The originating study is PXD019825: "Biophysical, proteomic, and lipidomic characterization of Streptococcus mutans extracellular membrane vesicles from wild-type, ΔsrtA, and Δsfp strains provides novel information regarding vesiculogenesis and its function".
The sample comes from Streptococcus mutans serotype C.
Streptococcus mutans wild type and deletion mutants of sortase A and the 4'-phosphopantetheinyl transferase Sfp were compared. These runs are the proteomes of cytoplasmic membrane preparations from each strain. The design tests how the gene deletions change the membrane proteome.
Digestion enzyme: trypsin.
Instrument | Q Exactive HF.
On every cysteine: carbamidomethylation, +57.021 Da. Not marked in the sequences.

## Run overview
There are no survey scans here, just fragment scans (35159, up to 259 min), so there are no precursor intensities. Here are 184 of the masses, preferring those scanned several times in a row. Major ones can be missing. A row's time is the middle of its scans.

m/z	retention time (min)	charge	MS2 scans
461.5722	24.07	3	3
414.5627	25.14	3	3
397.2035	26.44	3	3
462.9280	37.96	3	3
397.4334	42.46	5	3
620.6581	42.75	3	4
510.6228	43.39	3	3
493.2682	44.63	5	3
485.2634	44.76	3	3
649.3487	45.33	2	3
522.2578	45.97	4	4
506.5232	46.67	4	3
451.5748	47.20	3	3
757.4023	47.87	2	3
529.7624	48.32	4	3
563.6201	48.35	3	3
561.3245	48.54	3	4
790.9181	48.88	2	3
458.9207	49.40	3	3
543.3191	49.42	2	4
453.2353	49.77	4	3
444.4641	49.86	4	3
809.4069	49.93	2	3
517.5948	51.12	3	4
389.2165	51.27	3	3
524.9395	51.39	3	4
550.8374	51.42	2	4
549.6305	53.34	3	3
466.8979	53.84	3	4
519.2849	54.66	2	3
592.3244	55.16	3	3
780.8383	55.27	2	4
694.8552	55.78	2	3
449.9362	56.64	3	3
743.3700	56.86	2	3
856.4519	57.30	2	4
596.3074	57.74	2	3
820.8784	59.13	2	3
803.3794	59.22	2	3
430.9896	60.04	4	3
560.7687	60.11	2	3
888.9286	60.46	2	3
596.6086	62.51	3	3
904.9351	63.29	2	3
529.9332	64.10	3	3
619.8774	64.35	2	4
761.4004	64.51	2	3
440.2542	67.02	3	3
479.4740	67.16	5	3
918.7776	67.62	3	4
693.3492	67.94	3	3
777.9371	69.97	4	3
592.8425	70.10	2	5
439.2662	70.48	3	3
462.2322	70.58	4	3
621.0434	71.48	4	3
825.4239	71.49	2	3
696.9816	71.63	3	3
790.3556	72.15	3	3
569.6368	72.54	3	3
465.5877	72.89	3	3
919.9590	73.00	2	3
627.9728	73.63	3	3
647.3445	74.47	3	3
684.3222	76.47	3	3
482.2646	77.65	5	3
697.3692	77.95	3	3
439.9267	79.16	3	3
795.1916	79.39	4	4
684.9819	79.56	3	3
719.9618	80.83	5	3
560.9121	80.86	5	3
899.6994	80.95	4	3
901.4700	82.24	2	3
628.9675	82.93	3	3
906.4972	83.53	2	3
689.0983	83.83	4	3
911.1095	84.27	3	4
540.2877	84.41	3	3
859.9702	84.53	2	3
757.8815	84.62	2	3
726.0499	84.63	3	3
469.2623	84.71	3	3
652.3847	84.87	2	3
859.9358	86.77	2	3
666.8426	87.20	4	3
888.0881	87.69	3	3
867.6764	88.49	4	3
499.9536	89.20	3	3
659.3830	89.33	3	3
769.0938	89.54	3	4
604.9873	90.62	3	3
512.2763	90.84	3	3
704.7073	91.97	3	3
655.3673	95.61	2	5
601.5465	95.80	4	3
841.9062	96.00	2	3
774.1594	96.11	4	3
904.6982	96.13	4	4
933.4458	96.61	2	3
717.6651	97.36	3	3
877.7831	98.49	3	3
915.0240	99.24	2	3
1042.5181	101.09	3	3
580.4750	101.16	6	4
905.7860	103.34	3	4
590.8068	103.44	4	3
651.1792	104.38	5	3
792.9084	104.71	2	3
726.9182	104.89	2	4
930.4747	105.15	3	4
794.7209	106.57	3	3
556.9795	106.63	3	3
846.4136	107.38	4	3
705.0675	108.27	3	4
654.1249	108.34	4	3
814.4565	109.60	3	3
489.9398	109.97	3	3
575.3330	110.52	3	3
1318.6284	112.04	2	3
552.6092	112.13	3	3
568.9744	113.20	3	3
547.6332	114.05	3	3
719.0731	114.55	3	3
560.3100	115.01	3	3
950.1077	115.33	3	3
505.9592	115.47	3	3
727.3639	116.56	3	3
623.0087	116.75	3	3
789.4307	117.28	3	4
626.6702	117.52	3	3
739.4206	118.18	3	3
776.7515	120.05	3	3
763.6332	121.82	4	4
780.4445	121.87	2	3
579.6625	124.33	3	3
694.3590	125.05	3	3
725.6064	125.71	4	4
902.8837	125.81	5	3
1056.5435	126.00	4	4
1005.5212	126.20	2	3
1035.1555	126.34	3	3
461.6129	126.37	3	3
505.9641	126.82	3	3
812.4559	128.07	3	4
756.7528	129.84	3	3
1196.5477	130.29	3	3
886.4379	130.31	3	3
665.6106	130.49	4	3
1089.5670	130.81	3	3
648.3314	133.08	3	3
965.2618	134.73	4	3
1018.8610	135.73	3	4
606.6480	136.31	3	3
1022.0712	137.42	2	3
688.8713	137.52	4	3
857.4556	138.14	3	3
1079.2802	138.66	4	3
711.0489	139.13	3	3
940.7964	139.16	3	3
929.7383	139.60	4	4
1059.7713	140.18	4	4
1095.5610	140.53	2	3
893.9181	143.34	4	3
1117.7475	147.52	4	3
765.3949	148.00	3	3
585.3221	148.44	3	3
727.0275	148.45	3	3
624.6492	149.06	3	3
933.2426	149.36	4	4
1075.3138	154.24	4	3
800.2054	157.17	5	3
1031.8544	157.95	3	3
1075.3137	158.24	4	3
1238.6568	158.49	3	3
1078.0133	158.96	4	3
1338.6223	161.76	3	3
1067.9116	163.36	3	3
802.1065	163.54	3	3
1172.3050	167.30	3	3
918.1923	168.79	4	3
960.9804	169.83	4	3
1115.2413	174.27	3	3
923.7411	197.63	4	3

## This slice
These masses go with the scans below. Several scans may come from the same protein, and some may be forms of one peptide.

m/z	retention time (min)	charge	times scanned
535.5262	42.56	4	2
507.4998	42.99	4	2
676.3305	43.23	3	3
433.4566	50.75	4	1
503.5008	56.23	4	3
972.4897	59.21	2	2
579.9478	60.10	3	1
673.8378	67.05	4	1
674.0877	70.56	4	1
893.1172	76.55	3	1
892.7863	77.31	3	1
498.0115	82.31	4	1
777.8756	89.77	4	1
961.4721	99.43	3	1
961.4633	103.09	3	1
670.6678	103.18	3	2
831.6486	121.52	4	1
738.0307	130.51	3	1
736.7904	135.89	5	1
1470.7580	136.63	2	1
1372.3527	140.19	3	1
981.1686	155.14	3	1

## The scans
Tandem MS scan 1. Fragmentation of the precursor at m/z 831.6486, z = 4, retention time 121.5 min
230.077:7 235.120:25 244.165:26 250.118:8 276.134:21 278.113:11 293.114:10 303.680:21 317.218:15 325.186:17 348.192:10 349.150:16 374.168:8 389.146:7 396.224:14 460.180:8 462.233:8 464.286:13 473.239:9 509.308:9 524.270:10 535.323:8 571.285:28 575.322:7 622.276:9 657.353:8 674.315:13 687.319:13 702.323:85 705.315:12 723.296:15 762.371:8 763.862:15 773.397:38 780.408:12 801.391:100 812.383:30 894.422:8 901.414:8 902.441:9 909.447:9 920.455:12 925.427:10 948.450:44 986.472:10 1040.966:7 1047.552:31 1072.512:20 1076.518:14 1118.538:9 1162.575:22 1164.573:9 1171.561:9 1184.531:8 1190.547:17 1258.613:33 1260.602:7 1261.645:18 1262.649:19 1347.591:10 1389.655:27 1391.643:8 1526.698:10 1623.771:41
Best candidate: DRDIAMVFQNYALYPHMSVYENMAFGLK
Reliability: secure, 99%
Peak assignments:
ion	m/z
internal PH	235.120
internal NY-CO	250.118
internal FQ	276.134
internal NY	278.113
internal YE	293.114
y3+	317.218
internal YAL	348.192
internal NYA	349.150
internal NYAL	462.233
y4+	464.286
y5+	535.323
b5+	571.285
b6+	702.323
y13++	763.862
a7+	773.397
y7+	780.408
b7+	801.391
y14++	812.383
y8+	909.447
b8+	948.450
y9+	1072.512
b9+	1076.518
b10+	1190.547
y11+	1258.613
y12+	1389.655
y13+	1526.698
y14+	1623.771

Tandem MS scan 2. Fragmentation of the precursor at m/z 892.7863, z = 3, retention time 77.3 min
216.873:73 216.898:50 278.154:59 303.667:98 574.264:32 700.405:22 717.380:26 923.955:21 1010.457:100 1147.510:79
Best candidate: SKNHHLIVLAEGVMHGEEFAAQMK
Reliability: uncertain, 60%
Peak assignments:
ion	m/z
y2+	278.154
y10++	574.264
b6+	717.380
y17++	923.955
y9+	1010.457
y10+	1147.510

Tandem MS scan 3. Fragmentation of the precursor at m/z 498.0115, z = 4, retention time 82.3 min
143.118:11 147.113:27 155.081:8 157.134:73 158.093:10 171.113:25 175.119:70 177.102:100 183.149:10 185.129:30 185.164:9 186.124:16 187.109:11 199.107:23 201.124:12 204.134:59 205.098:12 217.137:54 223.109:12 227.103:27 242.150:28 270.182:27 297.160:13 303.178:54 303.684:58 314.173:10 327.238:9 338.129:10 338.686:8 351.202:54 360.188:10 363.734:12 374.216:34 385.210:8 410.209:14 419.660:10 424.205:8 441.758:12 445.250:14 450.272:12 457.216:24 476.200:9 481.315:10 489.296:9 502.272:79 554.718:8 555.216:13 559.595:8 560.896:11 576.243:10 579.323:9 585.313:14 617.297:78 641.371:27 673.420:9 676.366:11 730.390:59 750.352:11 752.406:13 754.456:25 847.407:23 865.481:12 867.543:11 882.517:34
Best candidate: unknown

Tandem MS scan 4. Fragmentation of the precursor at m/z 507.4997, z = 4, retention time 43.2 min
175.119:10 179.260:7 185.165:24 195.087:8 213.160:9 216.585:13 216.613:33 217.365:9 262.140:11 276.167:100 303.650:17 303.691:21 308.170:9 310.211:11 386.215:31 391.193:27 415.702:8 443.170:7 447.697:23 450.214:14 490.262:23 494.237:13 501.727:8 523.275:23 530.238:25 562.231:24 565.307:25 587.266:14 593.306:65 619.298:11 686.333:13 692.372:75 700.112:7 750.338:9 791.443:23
Best candidate: HGIEGVVVIGGDGSYHGAM[+15.9949]R
Reliability: secure, 99%
Peak assignments:
ion	m/z
y1+	175.119
b2+	195.087
b3+	308.170
y4-CH4SO+	386.215
y8++	447.697
y4+	450.214
b5+	494.237
y5-CH4SO+	523.275
y11++	562.231
a6+	565.307
y5+	587.266
b6+	593.306
y6-CH4SO+	686.333
b7+	692.372
y6+	750.338
b8+	791.443

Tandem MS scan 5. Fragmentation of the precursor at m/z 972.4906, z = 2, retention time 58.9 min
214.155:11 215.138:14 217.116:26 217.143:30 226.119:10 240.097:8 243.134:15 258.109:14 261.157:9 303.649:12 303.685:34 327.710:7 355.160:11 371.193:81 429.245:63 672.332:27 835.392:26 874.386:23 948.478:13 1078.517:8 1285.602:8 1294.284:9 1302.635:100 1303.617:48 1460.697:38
Best candidate: IEQIGTPQELYNEPANK
Reliability: secure, 99%
Peak assignments:
ion	m/z
a2+	215.138
internal PQ	226.119
internal EQ-H2O	240.097
b2+	243.134
internal EQ	258.109
y2+	261.157
internal PQE	355.160
b3+	371.193
y4+	429.245
y6+	672.332
y7+	835.392
y8+	948.478
y11-NH3+	1285.602
y11+	1302.635
y13+	1460.697

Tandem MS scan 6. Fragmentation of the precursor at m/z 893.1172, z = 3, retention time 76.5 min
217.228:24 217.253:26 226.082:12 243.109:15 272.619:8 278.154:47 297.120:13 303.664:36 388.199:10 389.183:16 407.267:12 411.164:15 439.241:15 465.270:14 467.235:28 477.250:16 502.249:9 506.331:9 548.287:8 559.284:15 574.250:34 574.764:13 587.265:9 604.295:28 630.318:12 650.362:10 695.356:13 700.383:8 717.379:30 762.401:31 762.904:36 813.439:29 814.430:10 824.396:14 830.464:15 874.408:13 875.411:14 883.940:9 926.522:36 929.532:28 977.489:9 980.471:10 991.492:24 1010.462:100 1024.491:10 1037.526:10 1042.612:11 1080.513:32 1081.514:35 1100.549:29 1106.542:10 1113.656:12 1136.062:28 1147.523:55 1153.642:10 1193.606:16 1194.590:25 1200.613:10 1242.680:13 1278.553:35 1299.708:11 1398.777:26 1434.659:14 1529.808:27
Best candidate: SKNHHLIVLAEGVMHGEEFAAQMK at M+1
Reliability: secure, 99%
Peak assignments:
ion	m/z
y2+	278.154
y3-H2O+	388.199
y3-NH3+	389.183
a4+	439.241
b8++	465.270
b4+	467.235
y4+	477.250
internal NHHL	502.249
y5+	548.287
b5-NH3+	587.265
b5+	604.295
b12++	650.362
y6+	695.356
b6+	717.379
b7-NH3+	813.439
y7+	824.396
b7+	830.464
y16++	874.408
b8+	929.532
y18++	980.471
b18++	991.492
y9+	1010.462
b9+	1042.612
b20++	1100.549
b10+	1113.656
b21++	1136.062
y10+	1147.523
b11+	1242.680
y11+	1278.553
b12+	1299.708
b13+	1398.777
y13+	1434.659
b14+	1529.808

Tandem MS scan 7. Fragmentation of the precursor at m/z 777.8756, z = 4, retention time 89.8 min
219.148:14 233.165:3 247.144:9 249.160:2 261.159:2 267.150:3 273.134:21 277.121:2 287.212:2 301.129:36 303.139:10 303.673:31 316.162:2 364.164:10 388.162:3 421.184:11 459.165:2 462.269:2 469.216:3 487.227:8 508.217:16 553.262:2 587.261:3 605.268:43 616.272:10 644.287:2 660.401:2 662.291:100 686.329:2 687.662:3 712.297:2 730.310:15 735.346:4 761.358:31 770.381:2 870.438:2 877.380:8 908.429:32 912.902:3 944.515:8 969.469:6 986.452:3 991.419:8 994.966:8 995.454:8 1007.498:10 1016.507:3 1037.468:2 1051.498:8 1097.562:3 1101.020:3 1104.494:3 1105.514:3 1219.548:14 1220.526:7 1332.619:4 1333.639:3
Best candidate: HYSVENFNLDIHDKEFIVFVGPSGCGK
Reliability: secure, 99%
Peak assignments:
ion	m/z
internal VF-CO	219.148
internal FI-CO	233.165
internal VF	247.144
internal FI	261.159
a2+	273.134
b2+	301.129
y6++	303.139
y3+	364.164
b3+	388.162
y4+	421.184
internal PSGCG	459.165
b4-H2O+	469.216
b4+	487.227
y5+	508.217
y6-H2O+	587.261
y6+	605.268
b5+	616.272
y7-H2O+	644.287
y7+	662.291
b6-H2O+	712.297
b6+	730.310
b12++	735.346
y8+	761.358
b7+	877.380
y9+	908.429
b15-NH3++	912.902
b16-NH3++	986.452
b8+	991.419
b16++	994.966
y10+	1007.498
b17++	1051.498
b18++	1101.020
b9+	1104.494
b10+	1219.548
b11+	1332.619

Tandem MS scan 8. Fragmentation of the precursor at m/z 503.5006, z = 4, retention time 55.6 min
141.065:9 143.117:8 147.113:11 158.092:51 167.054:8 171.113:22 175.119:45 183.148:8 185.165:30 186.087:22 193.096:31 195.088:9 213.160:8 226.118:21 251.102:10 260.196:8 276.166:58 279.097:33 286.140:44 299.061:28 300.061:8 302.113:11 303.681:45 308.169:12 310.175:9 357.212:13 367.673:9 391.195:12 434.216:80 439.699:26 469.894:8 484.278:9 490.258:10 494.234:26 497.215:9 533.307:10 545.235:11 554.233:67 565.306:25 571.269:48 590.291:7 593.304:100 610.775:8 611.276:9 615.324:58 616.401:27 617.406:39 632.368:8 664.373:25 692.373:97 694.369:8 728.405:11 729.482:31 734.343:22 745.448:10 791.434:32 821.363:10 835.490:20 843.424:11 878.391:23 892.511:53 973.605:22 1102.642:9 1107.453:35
Against scan 4, this peptide measures about 16.00 Da lighter. Shared peaks include that scan's b2+, b3+, b5+, b6+, b7+, b8+ and y1+. Moved by the same mass, divided by the ion's charge: scan 4's y4+ to 434.216, y5+ to 571.269, y6+ to 734.343, y8++ to 439.699, y11++ to 554.233.
Best candidate: HGIEGVVVIGGDGSYHGAMR
Reliability: secure, 99%
Peak assignments:
ion	m/z
internal GI-CO	143.117
y1-NH3+	158.092
internal GI	171.113
y1+	175.119
internal VI-CO	185.165
b2+	195.088
internal VI	213.160
internal SY	251.102
y5++	286.140
b3+	308.169
y6++	367.673
y4+	434.216
y8++	439.699
b5+	494.234
y9++	497.215
y11-H2O++	545.235
y11++	554.233
a6+	565.306
y5+	571.269
b6+	593.304
y12++	610.775
y12++ iso1	611.276
a7+	664.373
b7+	692.373
y6+	734.343
b8+	791.434
y7+	821.363
y8+	878.391
y11+	1107.453

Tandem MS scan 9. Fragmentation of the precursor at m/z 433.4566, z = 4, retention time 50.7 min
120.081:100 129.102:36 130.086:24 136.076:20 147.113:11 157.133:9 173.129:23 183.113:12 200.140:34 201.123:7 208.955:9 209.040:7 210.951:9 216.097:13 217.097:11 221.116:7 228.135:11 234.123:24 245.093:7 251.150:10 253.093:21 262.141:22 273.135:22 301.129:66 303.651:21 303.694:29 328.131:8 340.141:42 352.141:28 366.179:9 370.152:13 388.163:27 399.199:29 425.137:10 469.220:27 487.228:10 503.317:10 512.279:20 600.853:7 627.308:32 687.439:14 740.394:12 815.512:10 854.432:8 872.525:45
Relative to scan 7, this peptide measures about 1377.68 Da lighter. The peaks in common include scan 7's b2+, b3+ and b4+.
Best candidate: HYSVENFNLDIHDK
Reliability: probable, 90%
Peak assignments:
ion	m/z
imm. F	120.081
y1-H2O+	129.102
y1-NH3+	130.086
imm. Y	136.076
y1+	147.113
internal NL-CO	200.140
internal NL	228.135
internal IH	251.150
internal HD	253.093
y2+	262.141
a2+	273.135
b2+	301.129
internal DIH	366.179
b3-H2O+	370.152
b3+	388.163
y3+	399.199
b4-H2O+	469.220
b4+	487.228
y4+	512.279
y5+	627.308
y6+	740.394
y7+	854.432

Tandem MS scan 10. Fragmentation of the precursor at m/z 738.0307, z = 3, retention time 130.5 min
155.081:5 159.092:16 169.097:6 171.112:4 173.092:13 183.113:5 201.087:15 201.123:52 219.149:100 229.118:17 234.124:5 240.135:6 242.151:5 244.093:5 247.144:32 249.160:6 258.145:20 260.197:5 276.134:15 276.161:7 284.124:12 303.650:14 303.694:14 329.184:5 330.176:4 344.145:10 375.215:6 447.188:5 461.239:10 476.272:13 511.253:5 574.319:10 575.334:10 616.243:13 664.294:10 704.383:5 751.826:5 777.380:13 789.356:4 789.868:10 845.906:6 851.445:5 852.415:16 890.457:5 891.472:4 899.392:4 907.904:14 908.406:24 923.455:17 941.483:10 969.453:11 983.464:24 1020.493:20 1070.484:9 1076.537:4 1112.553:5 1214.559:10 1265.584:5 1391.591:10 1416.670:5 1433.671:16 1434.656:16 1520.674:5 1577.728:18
Best candidate: unknown

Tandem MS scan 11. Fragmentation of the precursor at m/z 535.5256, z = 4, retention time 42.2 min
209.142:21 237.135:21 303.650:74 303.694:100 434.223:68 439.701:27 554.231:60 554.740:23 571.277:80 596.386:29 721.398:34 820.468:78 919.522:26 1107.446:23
Against scan 8, the neutral mass is about 128.10 Da heavier. Recurring here: scan 8's y4+, y5+, y8++, y11+ and y11++. Shifted by that mass: that scan's b6+ to 721.398 (b7+ here), b7+ to 820.468 (b8+ here), b8+ to 919.522 (b9+ here).
Best candidate: KHGIEGVVVIGGDGSYHGAMR
Reliability: probable, 90%
Peak assignments:
ion	m/z
y4+	434.223
y8++	439.701
y11++	554.231
y5+	571.277
b7+	721.398
b8+	820.468
b9+	919.522
y11+	1107.446

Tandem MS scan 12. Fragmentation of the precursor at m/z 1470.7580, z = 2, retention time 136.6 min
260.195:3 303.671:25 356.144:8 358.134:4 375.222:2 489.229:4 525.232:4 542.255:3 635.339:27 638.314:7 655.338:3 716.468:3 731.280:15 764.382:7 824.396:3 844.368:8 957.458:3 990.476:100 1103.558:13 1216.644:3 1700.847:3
Best candidate: NAGDIALWSGIAAGADQIIIPEEPYDIK
Reliability: probable, 90%
Peak assignments:
ion	m/z
y2+	260.195
internal PEE	356.144
b4+	358.134
y3+	375.222
internal PYDI	489.229
b6-NH3+	525.232
b6+	542.255
y5+	635.339
b7-NH3+	638.314
b7+	655.338
internal PEEPYD	731.280
y6+	764.382
b8-NH3+	824.396
y8+	990.476
y9+	1103.558
y10+	1216.644

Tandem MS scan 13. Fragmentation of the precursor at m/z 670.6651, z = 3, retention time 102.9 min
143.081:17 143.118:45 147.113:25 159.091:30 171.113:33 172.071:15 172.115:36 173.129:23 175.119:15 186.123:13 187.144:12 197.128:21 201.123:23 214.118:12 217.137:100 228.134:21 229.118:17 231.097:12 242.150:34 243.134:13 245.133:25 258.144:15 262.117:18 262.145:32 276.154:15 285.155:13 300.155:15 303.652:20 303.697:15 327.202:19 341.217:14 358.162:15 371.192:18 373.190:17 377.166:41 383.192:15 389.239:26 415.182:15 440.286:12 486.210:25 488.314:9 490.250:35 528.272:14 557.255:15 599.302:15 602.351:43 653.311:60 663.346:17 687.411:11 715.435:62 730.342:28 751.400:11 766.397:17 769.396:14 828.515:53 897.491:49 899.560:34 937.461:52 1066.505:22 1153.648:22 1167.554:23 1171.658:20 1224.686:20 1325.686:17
Best candidate: MIAGLEDITEGNLYIDDK
Reliability: secure, 99%
Peak assignments:
ion	m/z
y1+	147.113
a2+	217.137
internal IAG	242.150
b2+	245.133
internal GNL	285.155
internal GLE	300.155
internal LED	358.162
internal AGLE	371.192
b4+	373.190
y3+	377.166
internal GLED	415.182
y4+	490.250
y5+	653.311
b7+	730.342
y6+	766.397
y8+	937.461
y9+	1066.505
y10+	1167.554

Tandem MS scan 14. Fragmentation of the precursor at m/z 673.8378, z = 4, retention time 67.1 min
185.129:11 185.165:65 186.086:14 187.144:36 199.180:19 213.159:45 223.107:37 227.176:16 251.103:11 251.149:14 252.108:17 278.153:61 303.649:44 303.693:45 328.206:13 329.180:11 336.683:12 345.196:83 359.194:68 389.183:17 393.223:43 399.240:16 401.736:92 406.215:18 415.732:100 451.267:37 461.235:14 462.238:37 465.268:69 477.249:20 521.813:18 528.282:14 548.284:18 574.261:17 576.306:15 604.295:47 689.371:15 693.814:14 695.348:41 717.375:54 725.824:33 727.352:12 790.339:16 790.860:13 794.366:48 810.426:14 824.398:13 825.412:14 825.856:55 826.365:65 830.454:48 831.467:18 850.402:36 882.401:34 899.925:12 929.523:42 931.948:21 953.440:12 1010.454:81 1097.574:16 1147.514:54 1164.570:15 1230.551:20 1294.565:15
Best candidate: SKNHHLIVLAEGVM[+15.9949]HGEEFAAQMK
Reliability: secure, 99%
Peak assignments:
ion	m/z
internal LA	185.129
internal IV-CO	185.165
internal LI-CO	199.180
internal IV	213.159
internal LI	227.176
internal HL	251.149
internal NH	252.108
y2+	278.153
b6++	359.194
y3-NH3+	389.183
y3+	406.215
b7++	415.732
b8++	465.268
y4+	477.249
b9++	521.813
y5+	548.284
y10++	574.261
b5+	604.295
y6+	695.348
b6+	717.375
y13++	725.824
y14++	790.339
y7+	824.398
y15++	825.856
y15++ iso1	826.365
b7+	830.454
y16-CH4SO++	850.402
y16++	882.401
b8+	929.523
y17++	931.948
y8+	953.440
y9+	1010.454
y10+	1147.514
y11-CH4SO+	1230.551
y11+	1294.565

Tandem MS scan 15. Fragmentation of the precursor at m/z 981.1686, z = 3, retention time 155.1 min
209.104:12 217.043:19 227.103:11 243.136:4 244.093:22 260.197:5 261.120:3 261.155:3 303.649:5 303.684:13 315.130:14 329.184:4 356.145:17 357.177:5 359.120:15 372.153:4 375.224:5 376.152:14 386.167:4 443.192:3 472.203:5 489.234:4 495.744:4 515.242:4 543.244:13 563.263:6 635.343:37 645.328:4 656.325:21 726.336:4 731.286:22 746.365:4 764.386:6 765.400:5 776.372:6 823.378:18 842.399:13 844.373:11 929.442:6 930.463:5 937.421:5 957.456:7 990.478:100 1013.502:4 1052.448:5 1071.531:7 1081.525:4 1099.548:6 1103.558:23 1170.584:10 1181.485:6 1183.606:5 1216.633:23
Against scan 12, the neutral mass is about 0.98 Da heavier. Recurring here: scan 12's y2+, y3+, y5+, y6+, y8+, y9+ and y10+. Shifted by that mass: scan 12's b4+ to 359.120, b6+ to 543.244, b7+ to 656.325.
Best candidate: N[+0.9840]AGDIALWSGIAAGADQIIIPEEPYDIK
Reliability: secure, 98%
Peak assignments:
ion	m/z
internal PE	227.103
b3+	244.093
y2+	260.197
internal ADQ	315.130
internal SGIA	329.184
internal PEE	356.145
internal DQI	357.177
b4+	359.120
internal GADQ	372.153
y3+	375.224
internal PYD	376.152
b5+	472.203
internal PYDI	489.234
y8++	495.744
b6+	543.244
y5+	635.343
b7+	656.325
internal PEEPYD	731.286
y6-H2O+	746.365
y6+	764.386
b8+	842.399
b9+	929.442
y8+	990.478
b11-H2O+	1081.525
b11+	1099.548
y9+	1103.558
b12+	1170.584
y10+	1216.633

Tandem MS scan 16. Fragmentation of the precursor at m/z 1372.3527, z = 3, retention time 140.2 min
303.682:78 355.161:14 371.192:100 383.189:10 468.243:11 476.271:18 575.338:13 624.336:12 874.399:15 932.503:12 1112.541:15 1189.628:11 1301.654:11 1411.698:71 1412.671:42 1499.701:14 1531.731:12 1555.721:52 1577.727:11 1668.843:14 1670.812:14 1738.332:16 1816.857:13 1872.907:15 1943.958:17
Best candidate: IEQIGTPQELYNEPANKFVAGFIGSPAMNFFEVTVEK
Reliability: probable, 90%
Peak assignments:
ion	m/z
internal PQE	355.161
b3+	371.192
internal PQEL	468.243
y4+	476.271
y5+	575.338
b6-H2O+	624.336
y9+	1112.541
y12+	1411.698
y14+	1555.721
y15+	1668.843
y17+	1872.907
y18+	1943.958

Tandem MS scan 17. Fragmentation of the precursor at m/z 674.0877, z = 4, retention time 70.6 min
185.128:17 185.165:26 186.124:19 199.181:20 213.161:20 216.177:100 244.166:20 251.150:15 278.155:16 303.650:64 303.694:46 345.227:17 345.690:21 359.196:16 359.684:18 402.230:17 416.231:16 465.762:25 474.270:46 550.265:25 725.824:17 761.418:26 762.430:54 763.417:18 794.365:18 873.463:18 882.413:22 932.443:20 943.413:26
Best candidate: SKN[+0.9840]HHLIVLAEGVM[+15.9949]HGEEFAAQMK
Reliability: outside chance, 35%
Close rivals: SKNHHLIVLAEGVM[+15.9949]HGEEFAAQMK at M+1 - outside chance, 5%
Peak assignments (first sequence):
ion	m/z
y2+	278.155
b6++	359.684
b7++	416.231
b8++	465.762
y13++	725.824
y16++	882.413

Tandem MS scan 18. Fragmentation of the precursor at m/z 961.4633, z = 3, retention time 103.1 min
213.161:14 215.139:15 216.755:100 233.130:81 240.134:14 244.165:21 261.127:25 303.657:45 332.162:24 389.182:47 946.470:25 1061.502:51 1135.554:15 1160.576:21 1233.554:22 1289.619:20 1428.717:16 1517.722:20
Best candidate: M[+15.9949]IAGLEDITEGNLYIDDKLMNDASPK
Reliability: uncertain, 60%
Peak assignments:
ion	m/z
a2+	233.130
y2+	244.165
b2+	261.127
b3+	332.162
b4+	389.182
y11+	1233.554

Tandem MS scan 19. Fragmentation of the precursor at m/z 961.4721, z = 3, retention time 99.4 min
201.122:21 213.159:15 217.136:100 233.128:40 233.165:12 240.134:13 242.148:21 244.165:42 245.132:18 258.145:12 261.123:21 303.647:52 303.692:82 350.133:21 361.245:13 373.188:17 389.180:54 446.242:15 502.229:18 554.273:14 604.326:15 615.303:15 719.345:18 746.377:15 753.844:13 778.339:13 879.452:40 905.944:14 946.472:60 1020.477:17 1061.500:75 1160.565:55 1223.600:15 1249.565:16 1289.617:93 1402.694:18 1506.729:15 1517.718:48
Compared with scan 13, the neutral mass is about 872.42 Da heavier. Recurring here: that scan's b2+ and b4+. Moved by the same mass: that scan's y3+ to 1249.565 (y11+ here).
Best candidate: MIAGLEDITEGNLYIDDKLM[+15.9949]NDASPK
Reliability: uncertain, 60%
Peak assignments:
ion	m/z
a2+	217.136
y2+	244.165
b2+	245.132
b4+	373.188
y7+	778.339
y18++	1020.477
y11+	1249.565

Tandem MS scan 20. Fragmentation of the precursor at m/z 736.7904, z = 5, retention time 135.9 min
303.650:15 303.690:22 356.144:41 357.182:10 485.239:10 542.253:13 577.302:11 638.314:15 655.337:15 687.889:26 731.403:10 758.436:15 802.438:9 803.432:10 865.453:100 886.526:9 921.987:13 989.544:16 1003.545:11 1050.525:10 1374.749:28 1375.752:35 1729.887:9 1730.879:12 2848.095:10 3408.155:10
Against scan 12, the neutral mass is about 739.41 Da heavier. The peaks in common include scan 12's b6+ and b7+. Shifted by that mass: scan 12's y5+ to 1374.749 (y12+ here), y8+ to 1729.887 (y15+ here).
Best candidate: NAGDIALWSGIAAGADQIIIPEEPYDIKEVVANVK
Reliability: uncertain, 60%
Peak assignments:
ion	m/z
internal PEE	356.144
b6+	542.253
y15+++	577.302
b7-NH3+	638.314
b7+	655.337
y12++	687.889
y7+	758.436
y15++	865.453
y8+	886.526
y16++	921.987
y12+	1374.749
y12+ iso1	1375.752
y15+	1729.887
y15+ iso1	1730.879

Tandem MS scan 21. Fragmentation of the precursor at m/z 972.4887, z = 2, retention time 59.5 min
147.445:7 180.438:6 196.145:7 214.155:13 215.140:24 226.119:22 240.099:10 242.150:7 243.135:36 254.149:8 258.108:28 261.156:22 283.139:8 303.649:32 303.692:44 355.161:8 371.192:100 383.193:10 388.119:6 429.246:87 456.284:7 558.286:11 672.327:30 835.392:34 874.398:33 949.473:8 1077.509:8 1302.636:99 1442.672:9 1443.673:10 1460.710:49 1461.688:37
Same precursor as scan 5. Shared peaks include that scan's b2+, b3+, y2+, y4+, y6+, y7+, y11+ and y13+.
Best candidate: IEQIGTPQELYNEPANK
Reliability: secure, 99%
Peak assignments:
ion	m/z
internal QI-CO	214.155
a2+	215.140
internal PQ	226.119
internal EQ-H2O	240.099
internal QI	242.150
b2+	243.135
internal EQ	258.108
y2+	261.156
internal PAN	283.139
internal PQE	355.161
b3+	371.192
y4+	429.246
y5+	558.286
y6+	672.327
y7+	835.392
y9+	1077.509
y11+	1302.636
y13-H2O+	1442.672
y13-NH3+	1443.673
y13+	1460.710

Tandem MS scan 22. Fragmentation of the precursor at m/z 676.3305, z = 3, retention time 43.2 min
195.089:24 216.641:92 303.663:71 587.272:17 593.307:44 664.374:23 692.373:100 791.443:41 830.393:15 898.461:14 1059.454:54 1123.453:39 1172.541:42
The same neutral mass as scan 4, at another charge and at about the same time. Shared peaks include that scan's b2+, b6+, b7+, b8+ and y5+.
Best candidate: HGIEGVVVIGGDGSYHGAM[+15.9949]R
Reliability: probable, 90%
Peak assignments:
ion	m/z
b2+	195.089
y5+	587.272
b6+	593.307
a7+	664.374
b7+	692.373
b8+	791.443
y8-CH4SO+	830.393
y11+	1123.453
y12-CH4SO+	1172.541

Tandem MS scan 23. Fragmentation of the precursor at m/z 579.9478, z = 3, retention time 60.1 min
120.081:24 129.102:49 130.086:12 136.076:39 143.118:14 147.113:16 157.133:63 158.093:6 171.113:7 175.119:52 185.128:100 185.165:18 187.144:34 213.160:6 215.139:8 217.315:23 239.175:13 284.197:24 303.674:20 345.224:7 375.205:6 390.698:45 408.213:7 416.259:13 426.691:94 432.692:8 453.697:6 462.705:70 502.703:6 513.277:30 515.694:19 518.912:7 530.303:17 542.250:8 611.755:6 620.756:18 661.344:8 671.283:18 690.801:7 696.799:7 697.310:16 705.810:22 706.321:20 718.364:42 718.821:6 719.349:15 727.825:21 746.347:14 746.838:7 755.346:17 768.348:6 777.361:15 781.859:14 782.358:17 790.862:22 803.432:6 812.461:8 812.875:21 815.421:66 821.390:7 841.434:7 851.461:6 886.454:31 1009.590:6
Best candidate: IAVLTSGGDAPGMNAAVR, carrying a calcium ion in place of two protons (+37.947 Da) at an undetermined site
Reliability: probable, 90%
Peak assignments:
ion	m/z
internal AV-CO	143.118
a2+	157.133
y1-NH3+	158.093
internal AV	171.113
y1+	175.119
b2+	185.128
internal VL-CO	185.165
internal LT-CO	187.144
internal VL	213.160
internal LT	215.139
b3+	284.197
y3+	345.224
y8++	408.213
y4+	416.259
y5-NH3+	513.277
y5+	530.303
y17+++	542.250
y13-H2O++	611.755
y13++	620.756
y6+	661.344
y14++	671.283
y7+	718.364
y15-H2O++	718.821
y15++	727.825
y16-H2O++	768.348
y16++	777.361
y17++	812.875
y8+	815.421
y9+	886.454

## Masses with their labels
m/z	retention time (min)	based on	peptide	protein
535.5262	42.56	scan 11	KHGIEGVVVIGGDGSYHGAMR	pfkA
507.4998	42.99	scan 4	HGIEGVVVIGGDGSYHGAM[+15.9949]R	pfkA
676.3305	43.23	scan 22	HGIEGVVVIGGDGSYHGAM[+15.9949]R	pfkA
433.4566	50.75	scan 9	HYSVENFNLDIHDK	ugpC
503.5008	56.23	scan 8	HGIEGVVVIGGDGSYHGAMR	pfkA
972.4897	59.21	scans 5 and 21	IEQIGTPQELYNEPANK	ugpC
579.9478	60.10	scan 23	IAVLTSGGDAPGMNAAVR, carrying a calcium ion in place of two protons (+37.947 Da) at an undetermined site	pfkA
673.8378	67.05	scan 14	SKNHHLIVLAEGVM[+15.9949]HGEEFAAQMK	pfkA
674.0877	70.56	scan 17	SKN[+0.9840]HHLIVLAEGVM[+15.9949]HGEEFAAQMK (only a guess)	pfkA, if the peptide is right
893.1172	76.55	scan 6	SKNHHLIVLAEGVMHGEEFAAQMK at M+1	pfkA
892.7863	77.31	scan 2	SKNHHLIVLAEGVMHGEEFAAQMK (uncertain)	pfkA, if the peptide is right
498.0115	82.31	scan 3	unknown	-
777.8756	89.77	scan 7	HYSVENFNLDIHDKEFIVFVGPSGCGK	ugpC
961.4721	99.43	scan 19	MIAGLEDITEGNLYIDDKLM[+15.9949]NDASPK (uncertain)	ugpC, if the peptide is right
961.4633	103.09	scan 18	M[+15.9949]IAGLEDITEGNLYIDDKLMNDASPK (uncertain)	ugpC, if the peptide is right
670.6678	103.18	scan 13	MIAGLEDITEGNLYIDDK	ugpC
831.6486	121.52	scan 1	DRDIAMVFQNYALYPHMSVYENMAFGLK	ugpC
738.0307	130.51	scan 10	unknown	-
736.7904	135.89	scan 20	NAGDIALWSGIAAGADQIIIPEEPYDIKEVVANVK (uncertain)	pfkA, if the peptide is right
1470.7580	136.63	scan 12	NAGDIALWSGIAAGADQIIIPEEPYDIK	pfkA
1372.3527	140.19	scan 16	IEQIGTPQELYNEPANKFVAGFIGSPAMNFFEVTVEK	ugpC
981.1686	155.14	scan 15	N[+0.9840]AGDIALWSGIAAGADQIIIPEEPYDIK	pfkA

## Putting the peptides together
- Scans 1, 5, 7, 9, 13, 16 and 21: 6 peptides of Sn-glycerol-3-phosphate ABC transporter ATP-binding protein UgpC (ugpC, A0AAX1K3J9). These scans cover residues 18-44, 50-67, 76-103 and 224-260 of its 377 residues. Scans 18 and 19 may belong here too.
- Scans 4, 6, 8, 11, 12, 14, 15, 22 and 23: 5 peptides of ATP-dependent 6-phosphofructokinase (pfkA, Q8DTX6). These scans cover residues 4-21, 91-111, 172-199 and 213-236 of its 337 residues. Scans 2, 17 and 20 may belong here too.